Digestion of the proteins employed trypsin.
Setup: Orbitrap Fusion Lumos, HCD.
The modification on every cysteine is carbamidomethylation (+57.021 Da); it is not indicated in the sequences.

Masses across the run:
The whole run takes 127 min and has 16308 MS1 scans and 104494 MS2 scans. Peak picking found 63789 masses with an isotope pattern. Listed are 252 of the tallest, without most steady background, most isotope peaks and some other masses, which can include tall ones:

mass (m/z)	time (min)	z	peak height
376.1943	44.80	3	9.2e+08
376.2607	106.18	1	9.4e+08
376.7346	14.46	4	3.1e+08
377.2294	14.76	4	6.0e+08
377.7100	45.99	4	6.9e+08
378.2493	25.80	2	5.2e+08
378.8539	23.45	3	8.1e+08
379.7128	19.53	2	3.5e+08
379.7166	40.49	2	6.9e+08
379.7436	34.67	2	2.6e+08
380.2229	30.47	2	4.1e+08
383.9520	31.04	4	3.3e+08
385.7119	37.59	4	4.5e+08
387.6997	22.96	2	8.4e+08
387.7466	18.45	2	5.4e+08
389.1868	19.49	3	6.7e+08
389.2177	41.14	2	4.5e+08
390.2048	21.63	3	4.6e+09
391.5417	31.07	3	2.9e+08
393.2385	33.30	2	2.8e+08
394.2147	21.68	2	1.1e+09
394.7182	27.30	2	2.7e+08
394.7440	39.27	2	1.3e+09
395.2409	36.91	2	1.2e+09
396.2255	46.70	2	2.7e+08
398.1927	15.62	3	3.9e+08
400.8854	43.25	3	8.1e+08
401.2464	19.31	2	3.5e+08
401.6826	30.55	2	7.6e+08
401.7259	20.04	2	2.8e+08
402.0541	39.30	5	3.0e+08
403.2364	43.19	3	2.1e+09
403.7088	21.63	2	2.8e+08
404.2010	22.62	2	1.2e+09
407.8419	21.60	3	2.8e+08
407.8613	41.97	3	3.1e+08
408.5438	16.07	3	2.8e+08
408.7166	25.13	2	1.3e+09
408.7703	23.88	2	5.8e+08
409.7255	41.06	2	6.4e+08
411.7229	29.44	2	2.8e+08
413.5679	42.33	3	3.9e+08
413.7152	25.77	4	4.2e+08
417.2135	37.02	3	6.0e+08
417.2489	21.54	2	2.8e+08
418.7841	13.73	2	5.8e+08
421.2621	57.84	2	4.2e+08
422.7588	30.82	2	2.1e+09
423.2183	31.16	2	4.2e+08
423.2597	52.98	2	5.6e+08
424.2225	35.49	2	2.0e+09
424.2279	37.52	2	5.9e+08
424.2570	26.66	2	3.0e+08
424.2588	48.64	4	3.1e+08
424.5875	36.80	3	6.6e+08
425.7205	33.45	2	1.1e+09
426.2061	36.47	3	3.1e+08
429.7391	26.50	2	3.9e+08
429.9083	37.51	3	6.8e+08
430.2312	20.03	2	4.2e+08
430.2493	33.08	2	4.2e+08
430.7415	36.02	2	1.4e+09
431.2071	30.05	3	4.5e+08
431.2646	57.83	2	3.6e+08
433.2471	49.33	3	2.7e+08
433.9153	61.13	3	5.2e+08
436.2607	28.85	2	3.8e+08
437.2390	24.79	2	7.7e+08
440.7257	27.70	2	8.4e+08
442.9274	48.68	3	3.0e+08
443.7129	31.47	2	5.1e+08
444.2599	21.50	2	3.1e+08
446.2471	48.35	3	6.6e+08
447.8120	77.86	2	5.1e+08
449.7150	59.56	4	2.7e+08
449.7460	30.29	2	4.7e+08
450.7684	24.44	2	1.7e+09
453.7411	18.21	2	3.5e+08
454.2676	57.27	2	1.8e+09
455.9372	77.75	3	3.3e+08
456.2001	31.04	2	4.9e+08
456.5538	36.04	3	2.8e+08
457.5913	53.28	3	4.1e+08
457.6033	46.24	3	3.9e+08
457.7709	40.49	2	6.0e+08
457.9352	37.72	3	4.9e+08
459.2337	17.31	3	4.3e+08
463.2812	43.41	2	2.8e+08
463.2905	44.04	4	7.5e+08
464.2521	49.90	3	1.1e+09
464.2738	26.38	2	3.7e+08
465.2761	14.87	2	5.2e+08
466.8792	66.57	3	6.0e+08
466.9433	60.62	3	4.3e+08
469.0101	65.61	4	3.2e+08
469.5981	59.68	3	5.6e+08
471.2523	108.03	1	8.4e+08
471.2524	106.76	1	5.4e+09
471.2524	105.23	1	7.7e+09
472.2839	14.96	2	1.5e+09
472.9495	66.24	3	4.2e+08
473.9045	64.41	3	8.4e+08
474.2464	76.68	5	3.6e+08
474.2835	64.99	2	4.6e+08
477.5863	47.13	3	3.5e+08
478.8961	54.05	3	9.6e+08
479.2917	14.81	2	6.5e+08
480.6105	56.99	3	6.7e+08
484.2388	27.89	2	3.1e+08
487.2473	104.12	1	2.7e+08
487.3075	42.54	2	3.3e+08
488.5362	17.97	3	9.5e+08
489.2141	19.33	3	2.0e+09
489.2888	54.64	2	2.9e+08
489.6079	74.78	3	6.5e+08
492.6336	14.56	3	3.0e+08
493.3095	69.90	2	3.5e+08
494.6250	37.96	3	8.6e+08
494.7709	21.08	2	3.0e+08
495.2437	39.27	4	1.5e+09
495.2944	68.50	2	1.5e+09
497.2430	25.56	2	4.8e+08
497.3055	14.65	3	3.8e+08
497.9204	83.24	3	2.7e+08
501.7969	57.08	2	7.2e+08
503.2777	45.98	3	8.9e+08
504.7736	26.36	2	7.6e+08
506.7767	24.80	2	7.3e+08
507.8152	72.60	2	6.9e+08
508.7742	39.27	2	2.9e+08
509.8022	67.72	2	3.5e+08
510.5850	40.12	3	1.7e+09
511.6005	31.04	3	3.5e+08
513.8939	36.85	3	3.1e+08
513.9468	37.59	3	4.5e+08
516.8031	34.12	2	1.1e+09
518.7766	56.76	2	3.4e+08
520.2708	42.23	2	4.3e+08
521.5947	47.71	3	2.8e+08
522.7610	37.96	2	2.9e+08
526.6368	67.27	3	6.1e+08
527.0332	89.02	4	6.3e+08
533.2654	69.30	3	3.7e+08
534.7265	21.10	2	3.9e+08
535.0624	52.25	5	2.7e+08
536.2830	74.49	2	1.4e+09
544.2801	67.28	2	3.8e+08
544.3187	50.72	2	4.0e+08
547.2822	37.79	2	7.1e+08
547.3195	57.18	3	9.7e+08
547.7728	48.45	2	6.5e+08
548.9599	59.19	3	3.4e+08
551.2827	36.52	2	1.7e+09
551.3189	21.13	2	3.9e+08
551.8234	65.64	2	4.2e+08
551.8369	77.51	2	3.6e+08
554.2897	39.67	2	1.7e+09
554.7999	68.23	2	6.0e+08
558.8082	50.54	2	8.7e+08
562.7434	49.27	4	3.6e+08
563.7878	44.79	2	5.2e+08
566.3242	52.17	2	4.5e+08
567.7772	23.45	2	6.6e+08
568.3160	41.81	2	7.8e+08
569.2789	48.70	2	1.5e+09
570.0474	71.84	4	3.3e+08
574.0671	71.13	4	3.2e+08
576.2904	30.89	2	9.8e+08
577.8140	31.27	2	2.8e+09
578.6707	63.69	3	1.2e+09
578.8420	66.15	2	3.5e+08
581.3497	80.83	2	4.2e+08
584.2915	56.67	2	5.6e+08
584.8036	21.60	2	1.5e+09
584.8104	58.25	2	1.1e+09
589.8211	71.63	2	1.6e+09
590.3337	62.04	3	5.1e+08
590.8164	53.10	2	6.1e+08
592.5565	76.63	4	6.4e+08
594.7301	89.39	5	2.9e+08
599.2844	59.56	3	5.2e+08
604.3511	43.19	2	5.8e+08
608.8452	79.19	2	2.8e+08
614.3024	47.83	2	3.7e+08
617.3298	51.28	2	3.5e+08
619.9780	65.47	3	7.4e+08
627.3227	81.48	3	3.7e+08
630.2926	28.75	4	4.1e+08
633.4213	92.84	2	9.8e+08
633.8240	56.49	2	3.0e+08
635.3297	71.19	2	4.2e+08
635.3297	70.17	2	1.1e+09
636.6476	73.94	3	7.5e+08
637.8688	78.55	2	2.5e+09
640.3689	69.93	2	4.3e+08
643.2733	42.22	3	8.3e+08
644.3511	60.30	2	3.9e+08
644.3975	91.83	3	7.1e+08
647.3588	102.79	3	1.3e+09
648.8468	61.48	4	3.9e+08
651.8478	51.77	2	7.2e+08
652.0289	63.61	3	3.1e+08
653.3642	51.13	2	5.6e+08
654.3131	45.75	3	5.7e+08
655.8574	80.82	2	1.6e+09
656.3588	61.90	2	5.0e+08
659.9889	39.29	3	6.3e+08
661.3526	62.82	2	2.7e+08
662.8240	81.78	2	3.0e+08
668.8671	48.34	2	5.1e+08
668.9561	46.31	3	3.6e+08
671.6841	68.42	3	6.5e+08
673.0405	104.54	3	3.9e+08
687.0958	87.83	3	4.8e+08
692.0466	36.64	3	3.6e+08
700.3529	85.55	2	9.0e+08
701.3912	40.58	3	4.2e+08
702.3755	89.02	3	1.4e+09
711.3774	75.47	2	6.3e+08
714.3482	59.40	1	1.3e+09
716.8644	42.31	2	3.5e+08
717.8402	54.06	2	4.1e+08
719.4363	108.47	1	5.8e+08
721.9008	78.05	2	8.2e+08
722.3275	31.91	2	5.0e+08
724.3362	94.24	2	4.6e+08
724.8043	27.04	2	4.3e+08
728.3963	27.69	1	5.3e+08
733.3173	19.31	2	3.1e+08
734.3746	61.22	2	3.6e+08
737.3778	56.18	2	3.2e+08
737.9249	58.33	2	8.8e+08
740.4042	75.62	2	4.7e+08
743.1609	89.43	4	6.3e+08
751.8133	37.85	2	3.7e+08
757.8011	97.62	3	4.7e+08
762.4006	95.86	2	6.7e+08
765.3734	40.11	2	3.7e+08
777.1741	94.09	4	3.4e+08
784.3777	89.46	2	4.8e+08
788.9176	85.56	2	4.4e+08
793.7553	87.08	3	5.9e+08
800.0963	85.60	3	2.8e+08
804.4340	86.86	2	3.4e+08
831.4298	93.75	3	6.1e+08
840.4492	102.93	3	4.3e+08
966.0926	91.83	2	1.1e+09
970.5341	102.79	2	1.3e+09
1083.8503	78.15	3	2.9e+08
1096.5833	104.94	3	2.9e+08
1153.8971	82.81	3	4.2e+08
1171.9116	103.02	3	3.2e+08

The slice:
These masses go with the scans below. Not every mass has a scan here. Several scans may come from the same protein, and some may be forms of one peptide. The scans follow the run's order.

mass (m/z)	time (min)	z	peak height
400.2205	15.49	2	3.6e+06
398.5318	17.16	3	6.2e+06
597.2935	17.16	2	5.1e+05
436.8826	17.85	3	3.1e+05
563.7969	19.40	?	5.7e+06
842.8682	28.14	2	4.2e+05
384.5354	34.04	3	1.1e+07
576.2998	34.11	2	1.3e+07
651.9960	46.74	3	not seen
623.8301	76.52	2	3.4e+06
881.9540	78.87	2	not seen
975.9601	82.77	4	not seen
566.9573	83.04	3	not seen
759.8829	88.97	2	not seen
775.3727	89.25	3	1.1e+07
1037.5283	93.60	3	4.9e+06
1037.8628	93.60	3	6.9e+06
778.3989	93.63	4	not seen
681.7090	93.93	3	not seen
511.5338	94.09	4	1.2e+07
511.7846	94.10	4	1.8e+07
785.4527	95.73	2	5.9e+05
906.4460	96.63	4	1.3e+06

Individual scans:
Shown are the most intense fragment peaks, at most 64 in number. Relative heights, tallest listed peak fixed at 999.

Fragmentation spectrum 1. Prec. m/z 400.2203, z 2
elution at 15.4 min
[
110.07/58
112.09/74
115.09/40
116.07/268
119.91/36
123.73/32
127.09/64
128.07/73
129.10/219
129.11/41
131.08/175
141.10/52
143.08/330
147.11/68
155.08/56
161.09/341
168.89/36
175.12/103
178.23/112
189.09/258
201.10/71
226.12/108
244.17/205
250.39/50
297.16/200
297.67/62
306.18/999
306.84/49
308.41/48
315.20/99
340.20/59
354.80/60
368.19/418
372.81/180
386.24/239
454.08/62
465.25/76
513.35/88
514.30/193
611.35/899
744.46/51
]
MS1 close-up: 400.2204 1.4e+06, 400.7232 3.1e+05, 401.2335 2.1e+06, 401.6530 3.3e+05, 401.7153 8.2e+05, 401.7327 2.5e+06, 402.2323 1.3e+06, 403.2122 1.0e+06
Putative peptide: STPQAAPK [99%]
Fragment matches: {"115.09": "internal AA-28", "129.10": "y1-18", "143.08": "internal AA", "147.11": "y1", "161.09": "a2", "189.09": "b2", "226.12": "internal PQ", "244.17": "y2", "297.16": "internal PQA", "297.67": "y6-17(2+)", "306.18": "y6(2+)", "315.20": "y3", "368.19": "internal PQAA", "386.24": "y4", "465.25": "internal PQAAP", "514.30": "y5", "611.35": "y6"}

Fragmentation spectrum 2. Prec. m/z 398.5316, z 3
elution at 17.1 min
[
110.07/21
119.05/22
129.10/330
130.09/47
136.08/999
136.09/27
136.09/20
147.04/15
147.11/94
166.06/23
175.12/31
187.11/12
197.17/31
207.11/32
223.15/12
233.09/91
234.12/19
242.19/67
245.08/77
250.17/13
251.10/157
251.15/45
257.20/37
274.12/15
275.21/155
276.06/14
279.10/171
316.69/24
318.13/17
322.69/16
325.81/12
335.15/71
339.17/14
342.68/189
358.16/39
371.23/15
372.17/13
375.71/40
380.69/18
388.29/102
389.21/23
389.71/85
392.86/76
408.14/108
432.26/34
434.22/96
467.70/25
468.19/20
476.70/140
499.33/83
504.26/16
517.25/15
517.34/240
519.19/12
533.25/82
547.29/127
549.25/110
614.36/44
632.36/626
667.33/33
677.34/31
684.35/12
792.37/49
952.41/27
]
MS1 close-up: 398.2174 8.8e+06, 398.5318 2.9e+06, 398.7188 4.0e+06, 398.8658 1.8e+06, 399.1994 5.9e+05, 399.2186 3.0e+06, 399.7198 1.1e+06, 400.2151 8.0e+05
Putative peptide: KICDKDVCR [99%]
Fragment matches: {"175.12": "y1", "242.19": "b2", "318.13": "y2-17", "335.15": "y2", "339.17": "y5(2+)", "372.17": "b6-17(2+)", "392.86": "parent-17(3+)", "434.22": "y3", "467.70": "y7-18(2+)", "468.19": "y7-17(2+)", "476.70": "y7(2+)", "517.25": "b4", "533.25": "y8(2+)", "549.25": "y4", "677.34": "y5", "792.37": "y6", "952.41": "y7"}

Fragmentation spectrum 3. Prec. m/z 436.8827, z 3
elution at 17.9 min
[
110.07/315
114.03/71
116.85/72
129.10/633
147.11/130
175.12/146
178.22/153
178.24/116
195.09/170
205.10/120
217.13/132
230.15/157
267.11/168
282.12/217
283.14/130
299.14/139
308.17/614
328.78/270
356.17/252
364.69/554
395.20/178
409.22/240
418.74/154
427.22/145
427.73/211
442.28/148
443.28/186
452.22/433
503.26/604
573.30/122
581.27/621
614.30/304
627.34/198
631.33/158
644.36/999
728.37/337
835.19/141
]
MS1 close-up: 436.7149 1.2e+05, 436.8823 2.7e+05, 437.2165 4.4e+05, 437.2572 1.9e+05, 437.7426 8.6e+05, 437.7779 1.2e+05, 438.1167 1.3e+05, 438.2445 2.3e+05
Putative peptide: HGSLGEPQGNQGK [99%]
Fragment matches: {"110.07": "imm H", "129.10": "y1-18", "147.11": "y1", "195.09": "b2", "282.12": "b3", "283.14": "internal PQG", "356.17": "y7-17(2+)", "364.69": "y7(2+)", "395.20": "b4", "452.22": "b5", "503.26": "y5", "581.27": "b6", "614.30": "y6-17", "631.33": "y6", "728.37": "y7"}

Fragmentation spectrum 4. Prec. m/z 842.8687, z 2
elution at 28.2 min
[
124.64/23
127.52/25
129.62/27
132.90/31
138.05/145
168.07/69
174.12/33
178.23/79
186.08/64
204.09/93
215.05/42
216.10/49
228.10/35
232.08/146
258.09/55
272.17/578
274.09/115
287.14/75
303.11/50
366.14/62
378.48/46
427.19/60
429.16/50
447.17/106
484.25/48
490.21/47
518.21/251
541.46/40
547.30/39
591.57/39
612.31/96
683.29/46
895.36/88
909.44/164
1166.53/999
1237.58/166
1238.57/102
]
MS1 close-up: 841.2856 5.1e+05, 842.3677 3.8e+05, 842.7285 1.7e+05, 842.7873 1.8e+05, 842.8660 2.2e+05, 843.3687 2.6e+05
Putative peptide: ACSQAPCPAEQPDPR via the M+1 peak [99%]
Fragment matches: {"216.10": "internal SQ", "232.08": "b2", "258.09": "internal PC", "272.17": "y2", "287.14": "internal SQA", "429.16": "b4-18", "447.17": "b4", "484.25": "y4", "490.21": "a5", "518.21": "b5", "612.31": "y5", "909.44": "y8", "1166.53": "y10"}

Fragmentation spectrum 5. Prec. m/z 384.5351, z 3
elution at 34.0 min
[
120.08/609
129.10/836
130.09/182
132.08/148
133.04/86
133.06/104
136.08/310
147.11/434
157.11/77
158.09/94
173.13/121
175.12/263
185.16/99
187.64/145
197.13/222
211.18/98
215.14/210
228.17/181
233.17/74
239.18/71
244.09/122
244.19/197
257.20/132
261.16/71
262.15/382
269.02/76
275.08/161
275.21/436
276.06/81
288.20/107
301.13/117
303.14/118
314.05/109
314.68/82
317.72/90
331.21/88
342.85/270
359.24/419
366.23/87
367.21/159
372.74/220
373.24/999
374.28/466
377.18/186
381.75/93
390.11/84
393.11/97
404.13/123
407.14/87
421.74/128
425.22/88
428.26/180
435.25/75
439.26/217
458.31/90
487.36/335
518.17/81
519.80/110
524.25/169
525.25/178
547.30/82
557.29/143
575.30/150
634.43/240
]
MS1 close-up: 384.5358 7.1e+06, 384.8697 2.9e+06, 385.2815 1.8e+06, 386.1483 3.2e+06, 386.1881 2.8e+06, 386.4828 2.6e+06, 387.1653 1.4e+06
Putative peptide: NCDQFLVKK [99%]
Fragment matches: {"120.08": "imm F", "129.10": "y1-18", "130.09": "y1-17", "133.04": "imm C(cam)", "147.11": "y1", "187.64": "y3(2+)", "244.19": "y4(2+)", "257.20": "y2-18", "275.08": "b2", "275.21": "y2", "317.72": "y5(2+)", "373.24": "y6-17(2+)", "374.28": "y3", "381.75": "y6(2+)", "390.11": "b3", "404.13": "internal CDQ", "439.26": "y7(2+)", "487.36": "y4", "518.17": "b4", "634.43": "y5"}

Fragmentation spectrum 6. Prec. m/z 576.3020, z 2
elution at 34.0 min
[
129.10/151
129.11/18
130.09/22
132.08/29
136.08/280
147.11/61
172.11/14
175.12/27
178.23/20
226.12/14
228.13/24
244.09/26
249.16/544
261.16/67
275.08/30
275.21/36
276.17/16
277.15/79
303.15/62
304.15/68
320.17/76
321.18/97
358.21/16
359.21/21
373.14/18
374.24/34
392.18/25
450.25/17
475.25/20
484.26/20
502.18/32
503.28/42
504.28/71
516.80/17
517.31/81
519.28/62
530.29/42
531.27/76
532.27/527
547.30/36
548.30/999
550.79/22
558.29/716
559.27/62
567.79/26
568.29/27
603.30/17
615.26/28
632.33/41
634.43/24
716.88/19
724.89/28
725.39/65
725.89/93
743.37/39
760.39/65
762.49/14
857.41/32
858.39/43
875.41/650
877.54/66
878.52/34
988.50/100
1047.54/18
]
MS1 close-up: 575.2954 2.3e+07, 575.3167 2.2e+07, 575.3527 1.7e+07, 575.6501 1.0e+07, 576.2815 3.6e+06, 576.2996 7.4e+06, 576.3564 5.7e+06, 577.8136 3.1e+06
The same neutral mass as scan 5, at another charge and at about the same time. The peaks in common include scan 5's b2, y1, y2 and y5.
Putative peptide: NCDQFLVKK [90%]
Fragment matches: {"129.10": "y1-18", "130.09": "y1-17", "147.11": "y1", "275.08": "b2", "275.21": "y2", "519.28": "y8(2+)", "567.79": "parent-17(2+)", "568.29": "parent-17(2+) 13C", "634.43": "y5", "762.49": "y6"}
Probable second peptide in the scan: YIDQEELNK, charge 2, m/z 576.28; its peaks: y2 261.16, b2 277.15, y3 374.24, b3 392.18, y4 503.28, y5 632.33, y6 760.39, y7 875.41, y8 988.50

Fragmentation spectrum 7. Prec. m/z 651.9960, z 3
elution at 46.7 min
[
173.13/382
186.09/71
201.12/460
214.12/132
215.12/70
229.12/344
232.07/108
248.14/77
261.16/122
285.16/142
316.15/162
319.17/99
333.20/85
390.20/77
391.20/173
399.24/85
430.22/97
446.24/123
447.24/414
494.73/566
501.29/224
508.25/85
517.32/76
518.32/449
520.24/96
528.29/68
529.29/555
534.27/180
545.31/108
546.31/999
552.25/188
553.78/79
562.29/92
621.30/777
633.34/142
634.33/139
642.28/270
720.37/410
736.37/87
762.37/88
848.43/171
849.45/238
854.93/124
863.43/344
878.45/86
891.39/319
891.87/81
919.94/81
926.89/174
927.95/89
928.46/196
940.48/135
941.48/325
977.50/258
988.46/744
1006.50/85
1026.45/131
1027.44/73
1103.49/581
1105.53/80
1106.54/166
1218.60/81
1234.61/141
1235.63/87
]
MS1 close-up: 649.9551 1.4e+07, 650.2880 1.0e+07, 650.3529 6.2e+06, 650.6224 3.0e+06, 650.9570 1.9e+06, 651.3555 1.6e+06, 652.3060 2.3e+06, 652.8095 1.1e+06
Putative peptide: VEAEVHAIQEQVSSQGSR [99%]
Fragment matches: {"201.12": "a2", "229.12": "b2", "534.27": "y5", "553.78": "b10(2+)", "621.30": "y6", "720.37": "y7", "736.37": "b7", "848.43": "y8", "849.45": "b8", "854.93": "y16-17(2+)", "863.43": "y16(2+)", "927.95": "y17(2+)", "928.46": "y17(2+) 13C", "977.50": "b9", "1105.53": "y10", "1106.54": "b10", "1218.60": "y11", "1234.61": "b11"}

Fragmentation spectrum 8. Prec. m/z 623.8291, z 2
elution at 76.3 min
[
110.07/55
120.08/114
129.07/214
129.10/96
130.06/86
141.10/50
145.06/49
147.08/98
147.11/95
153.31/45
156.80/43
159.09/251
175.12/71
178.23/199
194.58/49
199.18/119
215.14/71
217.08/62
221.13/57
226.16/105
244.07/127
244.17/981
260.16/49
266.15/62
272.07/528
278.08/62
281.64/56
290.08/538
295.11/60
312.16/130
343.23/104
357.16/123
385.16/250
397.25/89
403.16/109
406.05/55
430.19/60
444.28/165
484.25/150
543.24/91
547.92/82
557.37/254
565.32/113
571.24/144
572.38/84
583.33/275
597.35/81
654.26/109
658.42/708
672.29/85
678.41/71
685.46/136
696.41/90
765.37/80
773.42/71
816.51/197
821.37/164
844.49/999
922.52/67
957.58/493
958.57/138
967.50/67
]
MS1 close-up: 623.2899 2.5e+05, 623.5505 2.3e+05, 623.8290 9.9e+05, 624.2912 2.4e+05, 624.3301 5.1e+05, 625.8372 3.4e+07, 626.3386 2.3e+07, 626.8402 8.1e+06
Putative peptide: ECIWTITVPK [99%]
Fragment matches: {"129.10": "y1-18", "147.11": "y1", "159.09": "imm W", "215.14": "internal TI", "226.16": "y2-18", "244.17": "y2", "272.07": "b2-18", "290.08": "b2", "343.23": "y3", "385.16": "b3-18", "403.16": "b3", "444.28": "y4", "557.37": "y5", "571.24": "b4-18", "658.42": "y6", "672.29": "b5-18", "844.49": "y7", "957.58": "y8"}

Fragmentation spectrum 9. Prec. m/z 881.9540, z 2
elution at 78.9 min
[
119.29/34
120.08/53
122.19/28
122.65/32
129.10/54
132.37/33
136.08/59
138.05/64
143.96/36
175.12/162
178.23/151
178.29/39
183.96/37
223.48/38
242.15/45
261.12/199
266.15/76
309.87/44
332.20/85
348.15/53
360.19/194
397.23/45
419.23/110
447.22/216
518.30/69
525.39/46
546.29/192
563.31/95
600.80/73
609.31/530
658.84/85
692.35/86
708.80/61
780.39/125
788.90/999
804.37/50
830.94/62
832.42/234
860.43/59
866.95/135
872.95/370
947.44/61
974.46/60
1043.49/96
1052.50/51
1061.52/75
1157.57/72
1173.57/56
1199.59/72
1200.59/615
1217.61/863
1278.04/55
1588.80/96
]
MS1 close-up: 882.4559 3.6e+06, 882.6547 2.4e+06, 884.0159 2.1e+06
Putative peptide: VSPYVPWIEETMRR [99%]
Fragment matches: {"136.08": "imm Y", "175.12": "y1", "261.12": "internal PY", "266.15": "b3-18", "348.15": "internal SPY", "360.19": "internal PYV", "397.23": "internal PWI", "419.23": "a4", "447.22": "b4", "518.30": "a5", "546.29": "b5", "563.31": "y4", "600.80": "y9-17(2+)", "609.31": "y9(2+)", "658.84": "y10(2+)", "692.35": "y5", "780.39": "y12-17(2+)", "788.90": "y12(2+)", "804.37": "y6-17", "832.42": "y13(2+)", "872.95": "parent-18(2+)", "1199.59": "y9-18", "1200.59": "b10", "1217.61": "y9", "1588.80": "b13"}

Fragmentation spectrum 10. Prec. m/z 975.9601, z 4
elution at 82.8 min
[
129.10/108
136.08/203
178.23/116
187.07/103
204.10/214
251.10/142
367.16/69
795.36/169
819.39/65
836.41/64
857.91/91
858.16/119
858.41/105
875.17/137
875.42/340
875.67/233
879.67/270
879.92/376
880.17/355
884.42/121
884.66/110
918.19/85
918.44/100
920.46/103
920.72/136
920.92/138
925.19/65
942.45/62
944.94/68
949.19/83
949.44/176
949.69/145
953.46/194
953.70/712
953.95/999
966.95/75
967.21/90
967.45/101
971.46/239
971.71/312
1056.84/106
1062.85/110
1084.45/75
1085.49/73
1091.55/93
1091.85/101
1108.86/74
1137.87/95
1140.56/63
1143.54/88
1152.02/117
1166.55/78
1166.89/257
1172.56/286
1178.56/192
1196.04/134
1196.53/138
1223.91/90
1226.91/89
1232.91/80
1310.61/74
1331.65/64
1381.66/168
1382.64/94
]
Putative peptide: DYFGAHTYELLAKPGQFIHTNWTGHGGSVSSSSYNA via the M+1 peak [60%] / something else [40%]
Fragment matches: {"136.08": "imm Y", "187.07": "y2-17", "204.10": "y2", "251.10": "a2", "367.16": "y3", "971.46": "parent-17(4+)", "971.71": "parent-17(4+) 13C", "1084.45": "b9", "1178.56": "b33(3+)", "1196.04": "y23(2+)", "1232.91": "b34(3+)", "1310.61": "b11", "1381.66": "b12"}

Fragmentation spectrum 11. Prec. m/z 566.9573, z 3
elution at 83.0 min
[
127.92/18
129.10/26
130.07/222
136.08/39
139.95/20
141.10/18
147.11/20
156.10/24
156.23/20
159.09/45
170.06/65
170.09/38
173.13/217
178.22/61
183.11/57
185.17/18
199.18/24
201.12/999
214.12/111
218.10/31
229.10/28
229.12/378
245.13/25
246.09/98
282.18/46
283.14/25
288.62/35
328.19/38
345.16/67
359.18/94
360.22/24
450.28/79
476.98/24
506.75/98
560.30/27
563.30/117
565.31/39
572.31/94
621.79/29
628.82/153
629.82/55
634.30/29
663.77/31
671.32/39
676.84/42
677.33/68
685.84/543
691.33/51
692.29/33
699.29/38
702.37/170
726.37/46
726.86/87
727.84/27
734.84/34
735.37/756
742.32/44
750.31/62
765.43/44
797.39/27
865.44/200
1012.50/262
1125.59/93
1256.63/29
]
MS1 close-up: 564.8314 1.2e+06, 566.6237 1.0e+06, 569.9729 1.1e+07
Putative peptide: DLVNMLFYHDRFK via the M+1 peak [99%]
Fragment matches: {"129.10": "y1-18", "136.08": "imm Y", "147.11": "y1", "201.12": "a2", "214.12": "internal VN", "218.10": "internal NM-28", "229.12": "b2", "245.13": "internal ML", "246.09": "internal NM", "328.19": "b3", "345.16": "internal VNM", "359.18": "internal NML", "450.28": "y3", "506.75": "y7(2+)", "563.30": "y8(2+)", "565.31": "y4", "628.82": "y9(2+)", "676.84": "y10-18(2+)", "677.33": "y10-17(2+)", "685.84": "y10(2+)", "702.37": "y5", "726.37": "y11-18(2+)", "726.86": "y11-17(2+)", "735.37": "y11(2+)", "865.44": "y6", "1012.50": "y7", "1125.59": "y8", "1256.63": "y9"}

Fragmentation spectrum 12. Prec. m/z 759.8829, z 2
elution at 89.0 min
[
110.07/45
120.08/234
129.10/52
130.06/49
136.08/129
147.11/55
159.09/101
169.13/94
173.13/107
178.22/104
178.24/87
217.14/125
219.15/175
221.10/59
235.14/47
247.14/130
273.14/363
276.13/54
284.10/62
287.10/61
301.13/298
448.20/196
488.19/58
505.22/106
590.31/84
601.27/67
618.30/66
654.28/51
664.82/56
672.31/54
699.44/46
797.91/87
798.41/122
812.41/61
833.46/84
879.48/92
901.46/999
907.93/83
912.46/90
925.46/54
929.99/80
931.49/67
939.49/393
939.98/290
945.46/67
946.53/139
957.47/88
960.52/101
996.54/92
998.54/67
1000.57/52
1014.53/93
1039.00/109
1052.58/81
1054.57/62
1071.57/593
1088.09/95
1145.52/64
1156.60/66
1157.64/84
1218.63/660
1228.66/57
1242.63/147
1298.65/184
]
Putative peptide: NWFGLPGRLDAAMA [90%]
Fragment matches: {"120.08": "imm F", "159.09": "imm W", "221.10": "y2", "273.14": "a2", "284.10": "b2-17", "301.13": "b2", "448.20": "b3", "488.19": "b4-17", "505.22": "b4", "590.31": "a5", "601.27": "b5-17", "618.30": "b5", "901.46": "y9", "996.54": "y10-18", "1014.53": "y10", "1071.57": "y11", "1156.60": "b10", "1218.63": "y12"}

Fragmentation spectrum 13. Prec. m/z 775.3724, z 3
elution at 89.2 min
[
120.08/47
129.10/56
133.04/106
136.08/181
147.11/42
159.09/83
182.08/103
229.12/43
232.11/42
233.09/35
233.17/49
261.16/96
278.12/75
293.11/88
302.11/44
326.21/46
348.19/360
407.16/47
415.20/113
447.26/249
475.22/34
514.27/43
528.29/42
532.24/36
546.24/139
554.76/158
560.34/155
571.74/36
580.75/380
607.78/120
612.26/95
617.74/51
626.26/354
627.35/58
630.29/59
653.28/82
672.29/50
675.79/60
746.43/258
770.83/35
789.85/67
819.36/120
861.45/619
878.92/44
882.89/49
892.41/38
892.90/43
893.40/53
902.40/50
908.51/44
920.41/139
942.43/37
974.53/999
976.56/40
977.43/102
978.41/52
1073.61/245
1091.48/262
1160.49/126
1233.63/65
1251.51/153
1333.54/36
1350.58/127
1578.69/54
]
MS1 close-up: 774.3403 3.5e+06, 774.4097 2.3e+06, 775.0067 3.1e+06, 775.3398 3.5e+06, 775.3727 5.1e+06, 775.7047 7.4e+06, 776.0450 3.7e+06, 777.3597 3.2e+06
Putative peptide: IFNHCFTGNCVIDWLVSNK [99%]
Fragment matches: {"120.08": "imm F", "129.10": "y1-18", "133.04": "imm C(cam)", "147.11": "y1", "159.09": "imm W", "229.12": "internal ID", "233.17": "a2", "261.16": "b2", "302.11": "internal DW", "348.19": "y3", "415.20": "internal IDW", "447.26": "y4", "514.27": "internal VIDW", "528.29": "internal IDWL", "546.24": "b9(2+)", "560.34": "y5", "617.74": "b10-17(2+)", "626.26": "b10(2+)", "672.29": "b5", "675.79": "b11(2+)", "746.43": "y6", "789.85": "b13(2+)", "819.36": "b6", "861.45": "y7", "882.89": "b14(2+)", "902.40": "b7-18", "920.41": "b7", "974.53": "y8", "977.43": "b8", "1073.61": "y9", "1091.48": "b9", "1233.63": "y10", "1251.51": "b10", "1333.54": "b11-17", "1350.58": "b11", "1578.69": "b13"}

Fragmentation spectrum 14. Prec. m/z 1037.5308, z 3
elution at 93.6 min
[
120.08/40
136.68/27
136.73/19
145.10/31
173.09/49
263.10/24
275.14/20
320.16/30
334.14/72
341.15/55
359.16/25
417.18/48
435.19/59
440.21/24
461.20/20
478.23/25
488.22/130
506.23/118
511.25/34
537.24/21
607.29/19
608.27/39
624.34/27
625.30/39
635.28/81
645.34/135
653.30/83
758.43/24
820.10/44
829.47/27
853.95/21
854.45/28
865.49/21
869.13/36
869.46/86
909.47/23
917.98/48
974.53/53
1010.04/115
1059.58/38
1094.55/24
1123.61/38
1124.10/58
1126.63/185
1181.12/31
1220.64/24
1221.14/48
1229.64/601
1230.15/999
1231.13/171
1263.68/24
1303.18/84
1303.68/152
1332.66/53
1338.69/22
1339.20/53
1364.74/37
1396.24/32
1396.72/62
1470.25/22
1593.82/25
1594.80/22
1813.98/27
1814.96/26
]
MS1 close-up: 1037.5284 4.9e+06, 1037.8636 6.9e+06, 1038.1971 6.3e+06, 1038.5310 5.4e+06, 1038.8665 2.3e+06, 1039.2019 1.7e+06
Putative peptide: TAFDAFPDQVAIQLNDTHPSLAIPELMR [99%]
Fragment matches: {"120.08": "imm F", "145.10": "a2", "173.09": "b2", "263.10": "internal FD", "320.16": "b3", "334.14": "internal AFD", "341.15": "internal PDQ", "417.18": "b4-18", "435.19": "b4", "440.21": "internal PDQV", "478.23": "a5", "488.22": "b5-18", "506.23": "b5", "511.25": "internal PDQVA", "624.34": "internal PDQVAI", "625.30": "a6", "635.28": "b6-18", "645.34": "y5", "653.30": "b6", "758.43": "y6", "829.47": "y7", "853.95": "y15(2+)", "854.45": "y15(2+) 13C", "909.47": "y16-17(2+)", "917.98": "y16(2+)", "974.53": "y17(2+)", "1010.04": "y18(2+)", "1059.58": "y19(2+)", "1123.61": "y20(2+)", "1124.10": "y20(2+) 13C", "1126.63": "y10", "1181.12": "y21(2+)", "1220.64": "y22-18(2+)", "1221.14": "y22-17(2+)", "1229.64": "y22(2+)", "1230.15": "y22(2+) 13C", "1263.68": "y11", "1303.18": "y23(2+)", "1303.68": "y23(2+) 13C", "1338.69": "y24(2+)", "1364.74": "y12", "1593.82": "y14"}

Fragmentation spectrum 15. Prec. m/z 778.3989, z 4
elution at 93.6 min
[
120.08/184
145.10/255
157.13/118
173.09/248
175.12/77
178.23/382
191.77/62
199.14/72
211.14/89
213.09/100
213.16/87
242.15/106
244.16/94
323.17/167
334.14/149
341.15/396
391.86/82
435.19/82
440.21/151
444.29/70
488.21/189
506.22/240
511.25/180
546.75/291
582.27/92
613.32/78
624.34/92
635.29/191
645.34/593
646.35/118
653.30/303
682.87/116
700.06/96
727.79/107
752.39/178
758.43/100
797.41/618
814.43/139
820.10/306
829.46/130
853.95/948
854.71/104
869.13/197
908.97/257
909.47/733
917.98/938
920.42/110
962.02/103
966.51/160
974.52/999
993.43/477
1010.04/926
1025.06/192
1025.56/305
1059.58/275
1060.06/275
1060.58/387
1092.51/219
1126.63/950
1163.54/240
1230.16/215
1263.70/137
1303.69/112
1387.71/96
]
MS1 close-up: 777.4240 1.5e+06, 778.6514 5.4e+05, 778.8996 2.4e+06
Same neutral mass as scan 14, at another charge and at about the same time. The peaks in common include scan 14's y7, y10, y11, y15(2+), y16(2+), y17(2+), y18(2+) and y19(2+).
Putative peptide: TAFDAFPDQVAIQLNDTHPSLAIPELMR [99%]
Fragment matches: {"120.08": "imm F", "145.10": "a2", "173.09": "b2", "175.12": "y1", "211.14": "internal IP", "213.09": "internal PD", "242.15": "internal IQ", "323.17": "y5(2+)", "334.14": "internal AFD", "341.15": "internal PDQ", "435.19": "b4", "440.21": "internal PDQV", "488.21": "b5-18", "506.22": "b5", "511.25": "internal PDQVA", "635.29": "b6-18", "645.34": "y5", "653.30": "b6", "682.87": "y12(2+)", "758.43": "y6", "797.41": "y14(2+)", "820.10": "y22(3+)", "829.46": "y7", "853.95": "y15(2+)", "869.13": "y23(3+)", "908.97": "y16-18(2+)", "909.47": "y16-17(2+)", "917.98": "y16(2+)", "974.52": "y17(2+)", "993.43": "b9", "1010.04": "y18(2+)", "1059.58": "y19(2+)", "1092.51": "b10", "1126.63": "y10", "1163.54": "b11", "1263.70": "y11"}

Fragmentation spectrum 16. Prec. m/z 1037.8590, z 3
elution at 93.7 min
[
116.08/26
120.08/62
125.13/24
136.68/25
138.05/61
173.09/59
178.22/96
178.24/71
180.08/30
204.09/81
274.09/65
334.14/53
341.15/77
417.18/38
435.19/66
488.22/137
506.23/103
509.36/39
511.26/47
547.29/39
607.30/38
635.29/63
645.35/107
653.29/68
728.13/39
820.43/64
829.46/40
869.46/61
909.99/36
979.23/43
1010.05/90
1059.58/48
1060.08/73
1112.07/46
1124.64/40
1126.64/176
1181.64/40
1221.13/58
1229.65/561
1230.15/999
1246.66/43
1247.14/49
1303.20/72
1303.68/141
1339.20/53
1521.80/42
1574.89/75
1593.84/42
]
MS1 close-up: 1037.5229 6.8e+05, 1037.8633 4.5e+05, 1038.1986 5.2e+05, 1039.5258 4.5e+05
Relative to scan 14, the neutral mass is about 0.98 Da heavier. The peaks in common include scan 14's b5, b6, y5, y7, y10, y14, y18(2+) and y19(2+). Moved by the same mass, divided by the ion's charge: scan 14's y21(2+) to 1181.64, y22(2+) to 1230.15, y23(2+) to 1303.68, y24(2+) to 1339.20.
Putative peptide: TAFDAFPDQ(deam)VAIQLNDTHPSLAIPELMR [80%] / something else [20%]
Fragment matches: {"120.08": "imm F", "173.09": "b2", "334.14": "internal AFD", "417.18": "b4-18", "435.19": "b4", "488.22": "b5-18", "506.23": "b5", "635.29": "b6-18", "645.35": "y5", "653.29": "b6", "829.46": "y7", "1010.05": "y18(2+)", "1059.58": "y19(2+)", "1060.08": "y19(2+) 13C", "1126.64": "y10", "1181.64": "y21(2+)", "1221.13": "y22-18(2+)", "1230.15": "y22(2+)", "1246.66": "y11-17", "1303.68": "y23(2+)", "1339.20": "y24(2+)", "1593.84": "y14"}

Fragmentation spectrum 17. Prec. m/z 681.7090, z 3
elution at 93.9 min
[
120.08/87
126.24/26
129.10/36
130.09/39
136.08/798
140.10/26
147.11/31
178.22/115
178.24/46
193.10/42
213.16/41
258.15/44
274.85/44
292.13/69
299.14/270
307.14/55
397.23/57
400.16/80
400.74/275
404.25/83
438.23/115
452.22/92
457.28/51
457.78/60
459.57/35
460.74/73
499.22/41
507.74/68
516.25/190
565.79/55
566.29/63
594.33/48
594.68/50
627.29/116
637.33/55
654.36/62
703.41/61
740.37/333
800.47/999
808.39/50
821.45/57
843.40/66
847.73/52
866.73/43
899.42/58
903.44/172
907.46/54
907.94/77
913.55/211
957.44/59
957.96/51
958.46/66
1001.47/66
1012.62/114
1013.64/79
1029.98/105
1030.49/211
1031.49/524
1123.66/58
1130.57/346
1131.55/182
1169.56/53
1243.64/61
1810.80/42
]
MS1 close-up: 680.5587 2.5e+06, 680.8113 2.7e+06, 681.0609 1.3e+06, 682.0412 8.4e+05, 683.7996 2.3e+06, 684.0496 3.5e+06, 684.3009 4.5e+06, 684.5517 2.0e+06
Putative peptide: DFHINLYQVLPWLKEK [99%]
Fragment matches: {"120.08": "imm F", "129.10": "y1-18", "130.09": "y1-17", "136.08": "imm Y", "147.11": "y1", "213.16": "internal VL", "258.15": "y2-18", "292.13": "internal YQ", "397.23": "internal LPW", "400.16": "b3", "400.74": "y6(2+)", "404.25": "y3", "452.22": "b7(2+)", "457.28": "y7(2+)", "507.74": "b8-17(2+)", "516.25": "b8(2+)", "565.79": "b9(2+)", "566.29": "b9(2+) 13C", "627.29": "b5", "654.36": "internal PWLKE", "703.41": "y5", "740.37": "b6", "800.47": "y6", "903.44": "b7", "913.55": "y7", "1012.62": "y8", "1031.49": "b8", "1123.66": "y9-17", "1130.57": "b9", "1243.64": "b10"}

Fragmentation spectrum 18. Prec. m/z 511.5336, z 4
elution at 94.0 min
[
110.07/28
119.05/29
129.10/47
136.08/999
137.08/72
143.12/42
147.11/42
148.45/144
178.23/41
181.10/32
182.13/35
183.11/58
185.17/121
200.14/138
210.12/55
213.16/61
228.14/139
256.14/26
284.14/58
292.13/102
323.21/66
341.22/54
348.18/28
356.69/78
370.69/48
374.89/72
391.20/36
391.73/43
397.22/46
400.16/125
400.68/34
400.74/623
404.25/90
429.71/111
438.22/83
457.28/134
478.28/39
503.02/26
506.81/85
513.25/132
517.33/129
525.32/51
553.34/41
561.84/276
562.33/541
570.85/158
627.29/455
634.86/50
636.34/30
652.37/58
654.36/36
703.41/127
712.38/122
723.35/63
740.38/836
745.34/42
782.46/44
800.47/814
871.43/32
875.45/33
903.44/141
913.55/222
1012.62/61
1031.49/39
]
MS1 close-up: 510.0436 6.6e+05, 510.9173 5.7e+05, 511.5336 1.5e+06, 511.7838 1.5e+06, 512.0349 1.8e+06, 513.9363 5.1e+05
Same neutral mass as scan 17, at another charge and at about the same time. Shared peaks include that scan's y1, y3, y5, y6, y6(2+), y7, y7(2+) and y8.
Putative peptide: DFHINLYQVLPWLKEK [99%]
Fragment matches: {"110.07": "imm H", "129.10": "y1-18", "136.08": "imm Y", "137.08": "imm Y 13C", "147.11": "y1", "185.17": "internal VL-28", "200.14": "internal IN-28", "213.16": "internal VL", "228.14": "internal IN", "256.14": "internal PW-28", "284.14": "internal PW", "292.13": "internal YQ", "341.22": "internal INL", "370.69": "b6(2+)", "391.20": "internal NLY", "391.73": "y6-18(2+)", "397.22": "internal LPW", "400.16": "b3", "400.74": "y6(2+)", "404.25": "y3", "457.28": "y7(2+)", "478.28": "internal HINL", "506.81": "y8(2+)", "513.25": "b4", "517.33": "y4", "525.32": "internal PWLK", "561.84": "y9-18(2+)", "562.33": "y9-17(2+)", "570.85": "y9(2+)", "627.29": "b5", "652.37": "y10(2+)", "654.36": "internal PWLKE", "703.41": "y5", "712.38": "a6", "723.35": "b6-17", "740.38": "b6", "782.46": "y6-18", "800.47": "y6", "903.44": "b7", "913.55": "y7", "1012.62": "y8", "1031.49": "b8"}

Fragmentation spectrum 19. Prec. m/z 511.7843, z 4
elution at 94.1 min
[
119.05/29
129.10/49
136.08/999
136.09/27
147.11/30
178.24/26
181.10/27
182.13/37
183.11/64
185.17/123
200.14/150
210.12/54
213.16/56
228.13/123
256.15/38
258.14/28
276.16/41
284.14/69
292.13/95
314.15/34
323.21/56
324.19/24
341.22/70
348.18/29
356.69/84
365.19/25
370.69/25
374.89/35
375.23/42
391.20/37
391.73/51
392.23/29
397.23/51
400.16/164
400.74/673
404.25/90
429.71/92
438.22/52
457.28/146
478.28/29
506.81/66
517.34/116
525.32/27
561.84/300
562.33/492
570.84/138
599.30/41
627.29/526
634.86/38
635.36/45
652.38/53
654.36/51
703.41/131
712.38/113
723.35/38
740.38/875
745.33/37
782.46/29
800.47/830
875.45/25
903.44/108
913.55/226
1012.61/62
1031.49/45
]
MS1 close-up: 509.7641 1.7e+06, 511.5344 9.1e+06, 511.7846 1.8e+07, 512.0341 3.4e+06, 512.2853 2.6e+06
Putative peptide: DFHINLYQVLPWLKEK via the M+1 peak [99%]
Fragment matches: {"129.10": "y1-18", "136.08": "imm Y", "147.11": "y1", "185.17": "internal VL-28", "200.14": "internal IN-28", "213.16": "internal VL", "228.13": "internal IN", "256.15": "internal PW-28", "258.14": "y2-18", "276.16": "y2", "284.14": "internal PW", "292.13": "internal YQ", "314.15": "b5(2+)", "341.22": "internal INL", "365.19": "internal HIN", "370.69": "b6(2+)", "391.20": "internal NLY", "391.73": "y6-18(2+)", "397.23": "internal LPW", "400.16": "b3", "400.74": "y6(2+)", "404.25": "y3", "457.28": "y7(2+)", "478.28": "internal HINL", "506.81": "y8(2+)", "517.34": "y4", "525.32": "internal PWLK", "561.84": "y9-18(2+)", "562.33": "y9-17(2+)", "570.84": "y9(2+)", "599.30": "a5", "627.29": "b5", "652.38": "y10(2+)", "654.36": "internal PWLKE", "703.41": "y5", "712.38": "a6", "723.35": "b6-17", "740.38": "b6", "782.46": "y6-18", "800.47": "y6", "875.45": "a7", "903.44": "b7", "913.55": "y7", "1031.49": "b8"}

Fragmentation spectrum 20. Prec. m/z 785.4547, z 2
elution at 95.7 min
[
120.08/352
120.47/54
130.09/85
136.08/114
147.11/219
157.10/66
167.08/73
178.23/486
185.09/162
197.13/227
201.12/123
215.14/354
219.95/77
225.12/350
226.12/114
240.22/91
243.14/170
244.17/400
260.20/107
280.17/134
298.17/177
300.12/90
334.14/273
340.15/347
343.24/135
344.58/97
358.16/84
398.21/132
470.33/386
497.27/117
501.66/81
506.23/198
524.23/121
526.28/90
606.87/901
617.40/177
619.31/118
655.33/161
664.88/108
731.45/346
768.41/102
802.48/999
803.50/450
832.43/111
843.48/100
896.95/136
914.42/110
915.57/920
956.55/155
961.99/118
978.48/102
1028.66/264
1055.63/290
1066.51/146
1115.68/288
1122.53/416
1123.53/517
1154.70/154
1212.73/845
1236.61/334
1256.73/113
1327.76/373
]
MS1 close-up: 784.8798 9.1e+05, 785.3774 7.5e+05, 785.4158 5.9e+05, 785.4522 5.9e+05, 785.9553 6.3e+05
Putative peptide: ELDPSLLANFPLLK [90%]
Fragment matches: {"120.08": "imm F", "130.09": "y1-17", "147.11": "y1", "157.10": "internal PS-28", "167.08": "internal PS-18", "185.09": "internal PS", "201.12": "internal SL", "215.14": "a2", "225.12": "b2-18", "243.14": "b2", "260.20": "y2", "280.17": "internal PSL-18", "298.17": "internal PSL", "300.12": "internal DPS", "340.15": "b3-18", "358.16": "b3", "470.33": "y4", "524.23": "b5-18", "606.87": "y11(2+)", "617.40": "y5", "655.33": "b6", "731.45": "y6", "768.41": "b7", "802.48": "y7", "915.57": "y8", "1028.66": "y9", "1115.68": "y10", "1212.73": "y11", "1327.76": "y12"}

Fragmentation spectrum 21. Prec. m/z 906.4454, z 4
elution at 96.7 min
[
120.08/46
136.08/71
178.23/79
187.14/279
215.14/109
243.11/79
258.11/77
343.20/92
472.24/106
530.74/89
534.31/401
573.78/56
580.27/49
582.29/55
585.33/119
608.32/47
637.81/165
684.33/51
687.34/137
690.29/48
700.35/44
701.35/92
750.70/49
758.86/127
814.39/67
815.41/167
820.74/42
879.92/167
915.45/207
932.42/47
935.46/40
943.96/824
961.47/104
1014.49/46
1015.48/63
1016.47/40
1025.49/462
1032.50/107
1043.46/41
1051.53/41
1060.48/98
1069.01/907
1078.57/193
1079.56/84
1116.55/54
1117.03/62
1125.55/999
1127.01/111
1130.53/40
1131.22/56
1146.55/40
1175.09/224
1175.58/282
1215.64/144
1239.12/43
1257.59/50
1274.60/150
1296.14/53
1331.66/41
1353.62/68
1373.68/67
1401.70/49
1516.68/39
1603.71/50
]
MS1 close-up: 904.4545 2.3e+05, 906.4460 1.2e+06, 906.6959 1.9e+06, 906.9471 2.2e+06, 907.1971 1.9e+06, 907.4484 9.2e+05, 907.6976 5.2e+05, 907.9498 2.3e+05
Putative peptide: TIQELDNFANQVLSYGAELDADHPGFKDPVYR [99%]
Fragment matches: {"120.08": "imm F", "136.08": "imm Y", "187.14": "a2", "215.14": "b2", "243.11": "internal NQ", "258.11": "internal QE", "343.20": "b3", "472.24": "b4", "534.31": "y4", "585.33": "b5", "608.32": "y10(2+)", "700.35": "b6", "701.35": "y12(2+)", "750.70": "y20(3+)", "758.86": "y13(2+)", "814.39": "b7", "815.41": "y14(2+)", "879.92": "y15(2+)", "915.45": "y16(2+)", "943.96": "y17(2+)", "961.47": "b8", "1014.49": "b9-18", "1015.48": "b9-17", "1025.49": "y18(2+)", "1032.50": "b9", "1069.01": "y19(2+)", "1078.57": "y9", "1116.55": "y20-18(2+)", "1117.03": "y20-17(2+)", "1125.55": "y20(2+)", "1146.55": "b10", "1175.09": "y21(2+)", "1215.64": "y10", "1239.12": "y22(2+)", "1257.59": "b11-17", "1274.60": "b11", "1296.14": "y23(2+)", "1331.66": "y24(2+)", "1373.68": "b12", "1401.70": "y12"}

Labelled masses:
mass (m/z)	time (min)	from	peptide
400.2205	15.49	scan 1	STPQAAPK
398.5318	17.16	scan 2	KICDKDVCR
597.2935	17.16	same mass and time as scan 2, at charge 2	KICDKDVCR
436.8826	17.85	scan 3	HGSLGEPQGNQGK
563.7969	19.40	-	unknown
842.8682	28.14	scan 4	ACSQAPCPAEQPDPR via the M+1 peak
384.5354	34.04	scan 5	NCDQFLVKK
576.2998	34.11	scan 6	NCDQFLVKK
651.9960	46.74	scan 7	VEAEVHAIQEQVSSQGSR
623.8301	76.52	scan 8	ECIWTITVPK
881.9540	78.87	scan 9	VSPYVPWIEETMRR
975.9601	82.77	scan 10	DYFGAHTYELLAKPGQFIHTNWTGHGGSVSSSSYNA via the M+1 peak (uncertain)
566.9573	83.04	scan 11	DLVNMLFYHDRFK via the M+1 peak
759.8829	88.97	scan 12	NWFGLPGRLDAAMA
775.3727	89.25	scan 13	IFNHCFTGNCVIDWLVSNK
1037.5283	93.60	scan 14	TAFDAFPDQVAIQLNDTHPSLAIPELMR
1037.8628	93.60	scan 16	TAFDAFPDQ(deam)VAIQLNDTHPSLAIPELMR (uncertain)
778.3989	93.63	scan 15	TAFDAFPDQVAIQLNDTHPSLAIPELMR
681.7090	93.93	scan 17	DFHINLYQVLPWLKEK
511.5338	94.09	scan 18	DFHINLYQVLPWLKEK
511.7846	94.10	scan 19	DFHINLYQVLPWLKEK via the M+1 peak
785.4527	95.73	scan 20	ELDPSLLANFPLLK
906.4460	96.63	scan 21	TIQELDNFANQVLSYGAELDADHPGFKDPVYR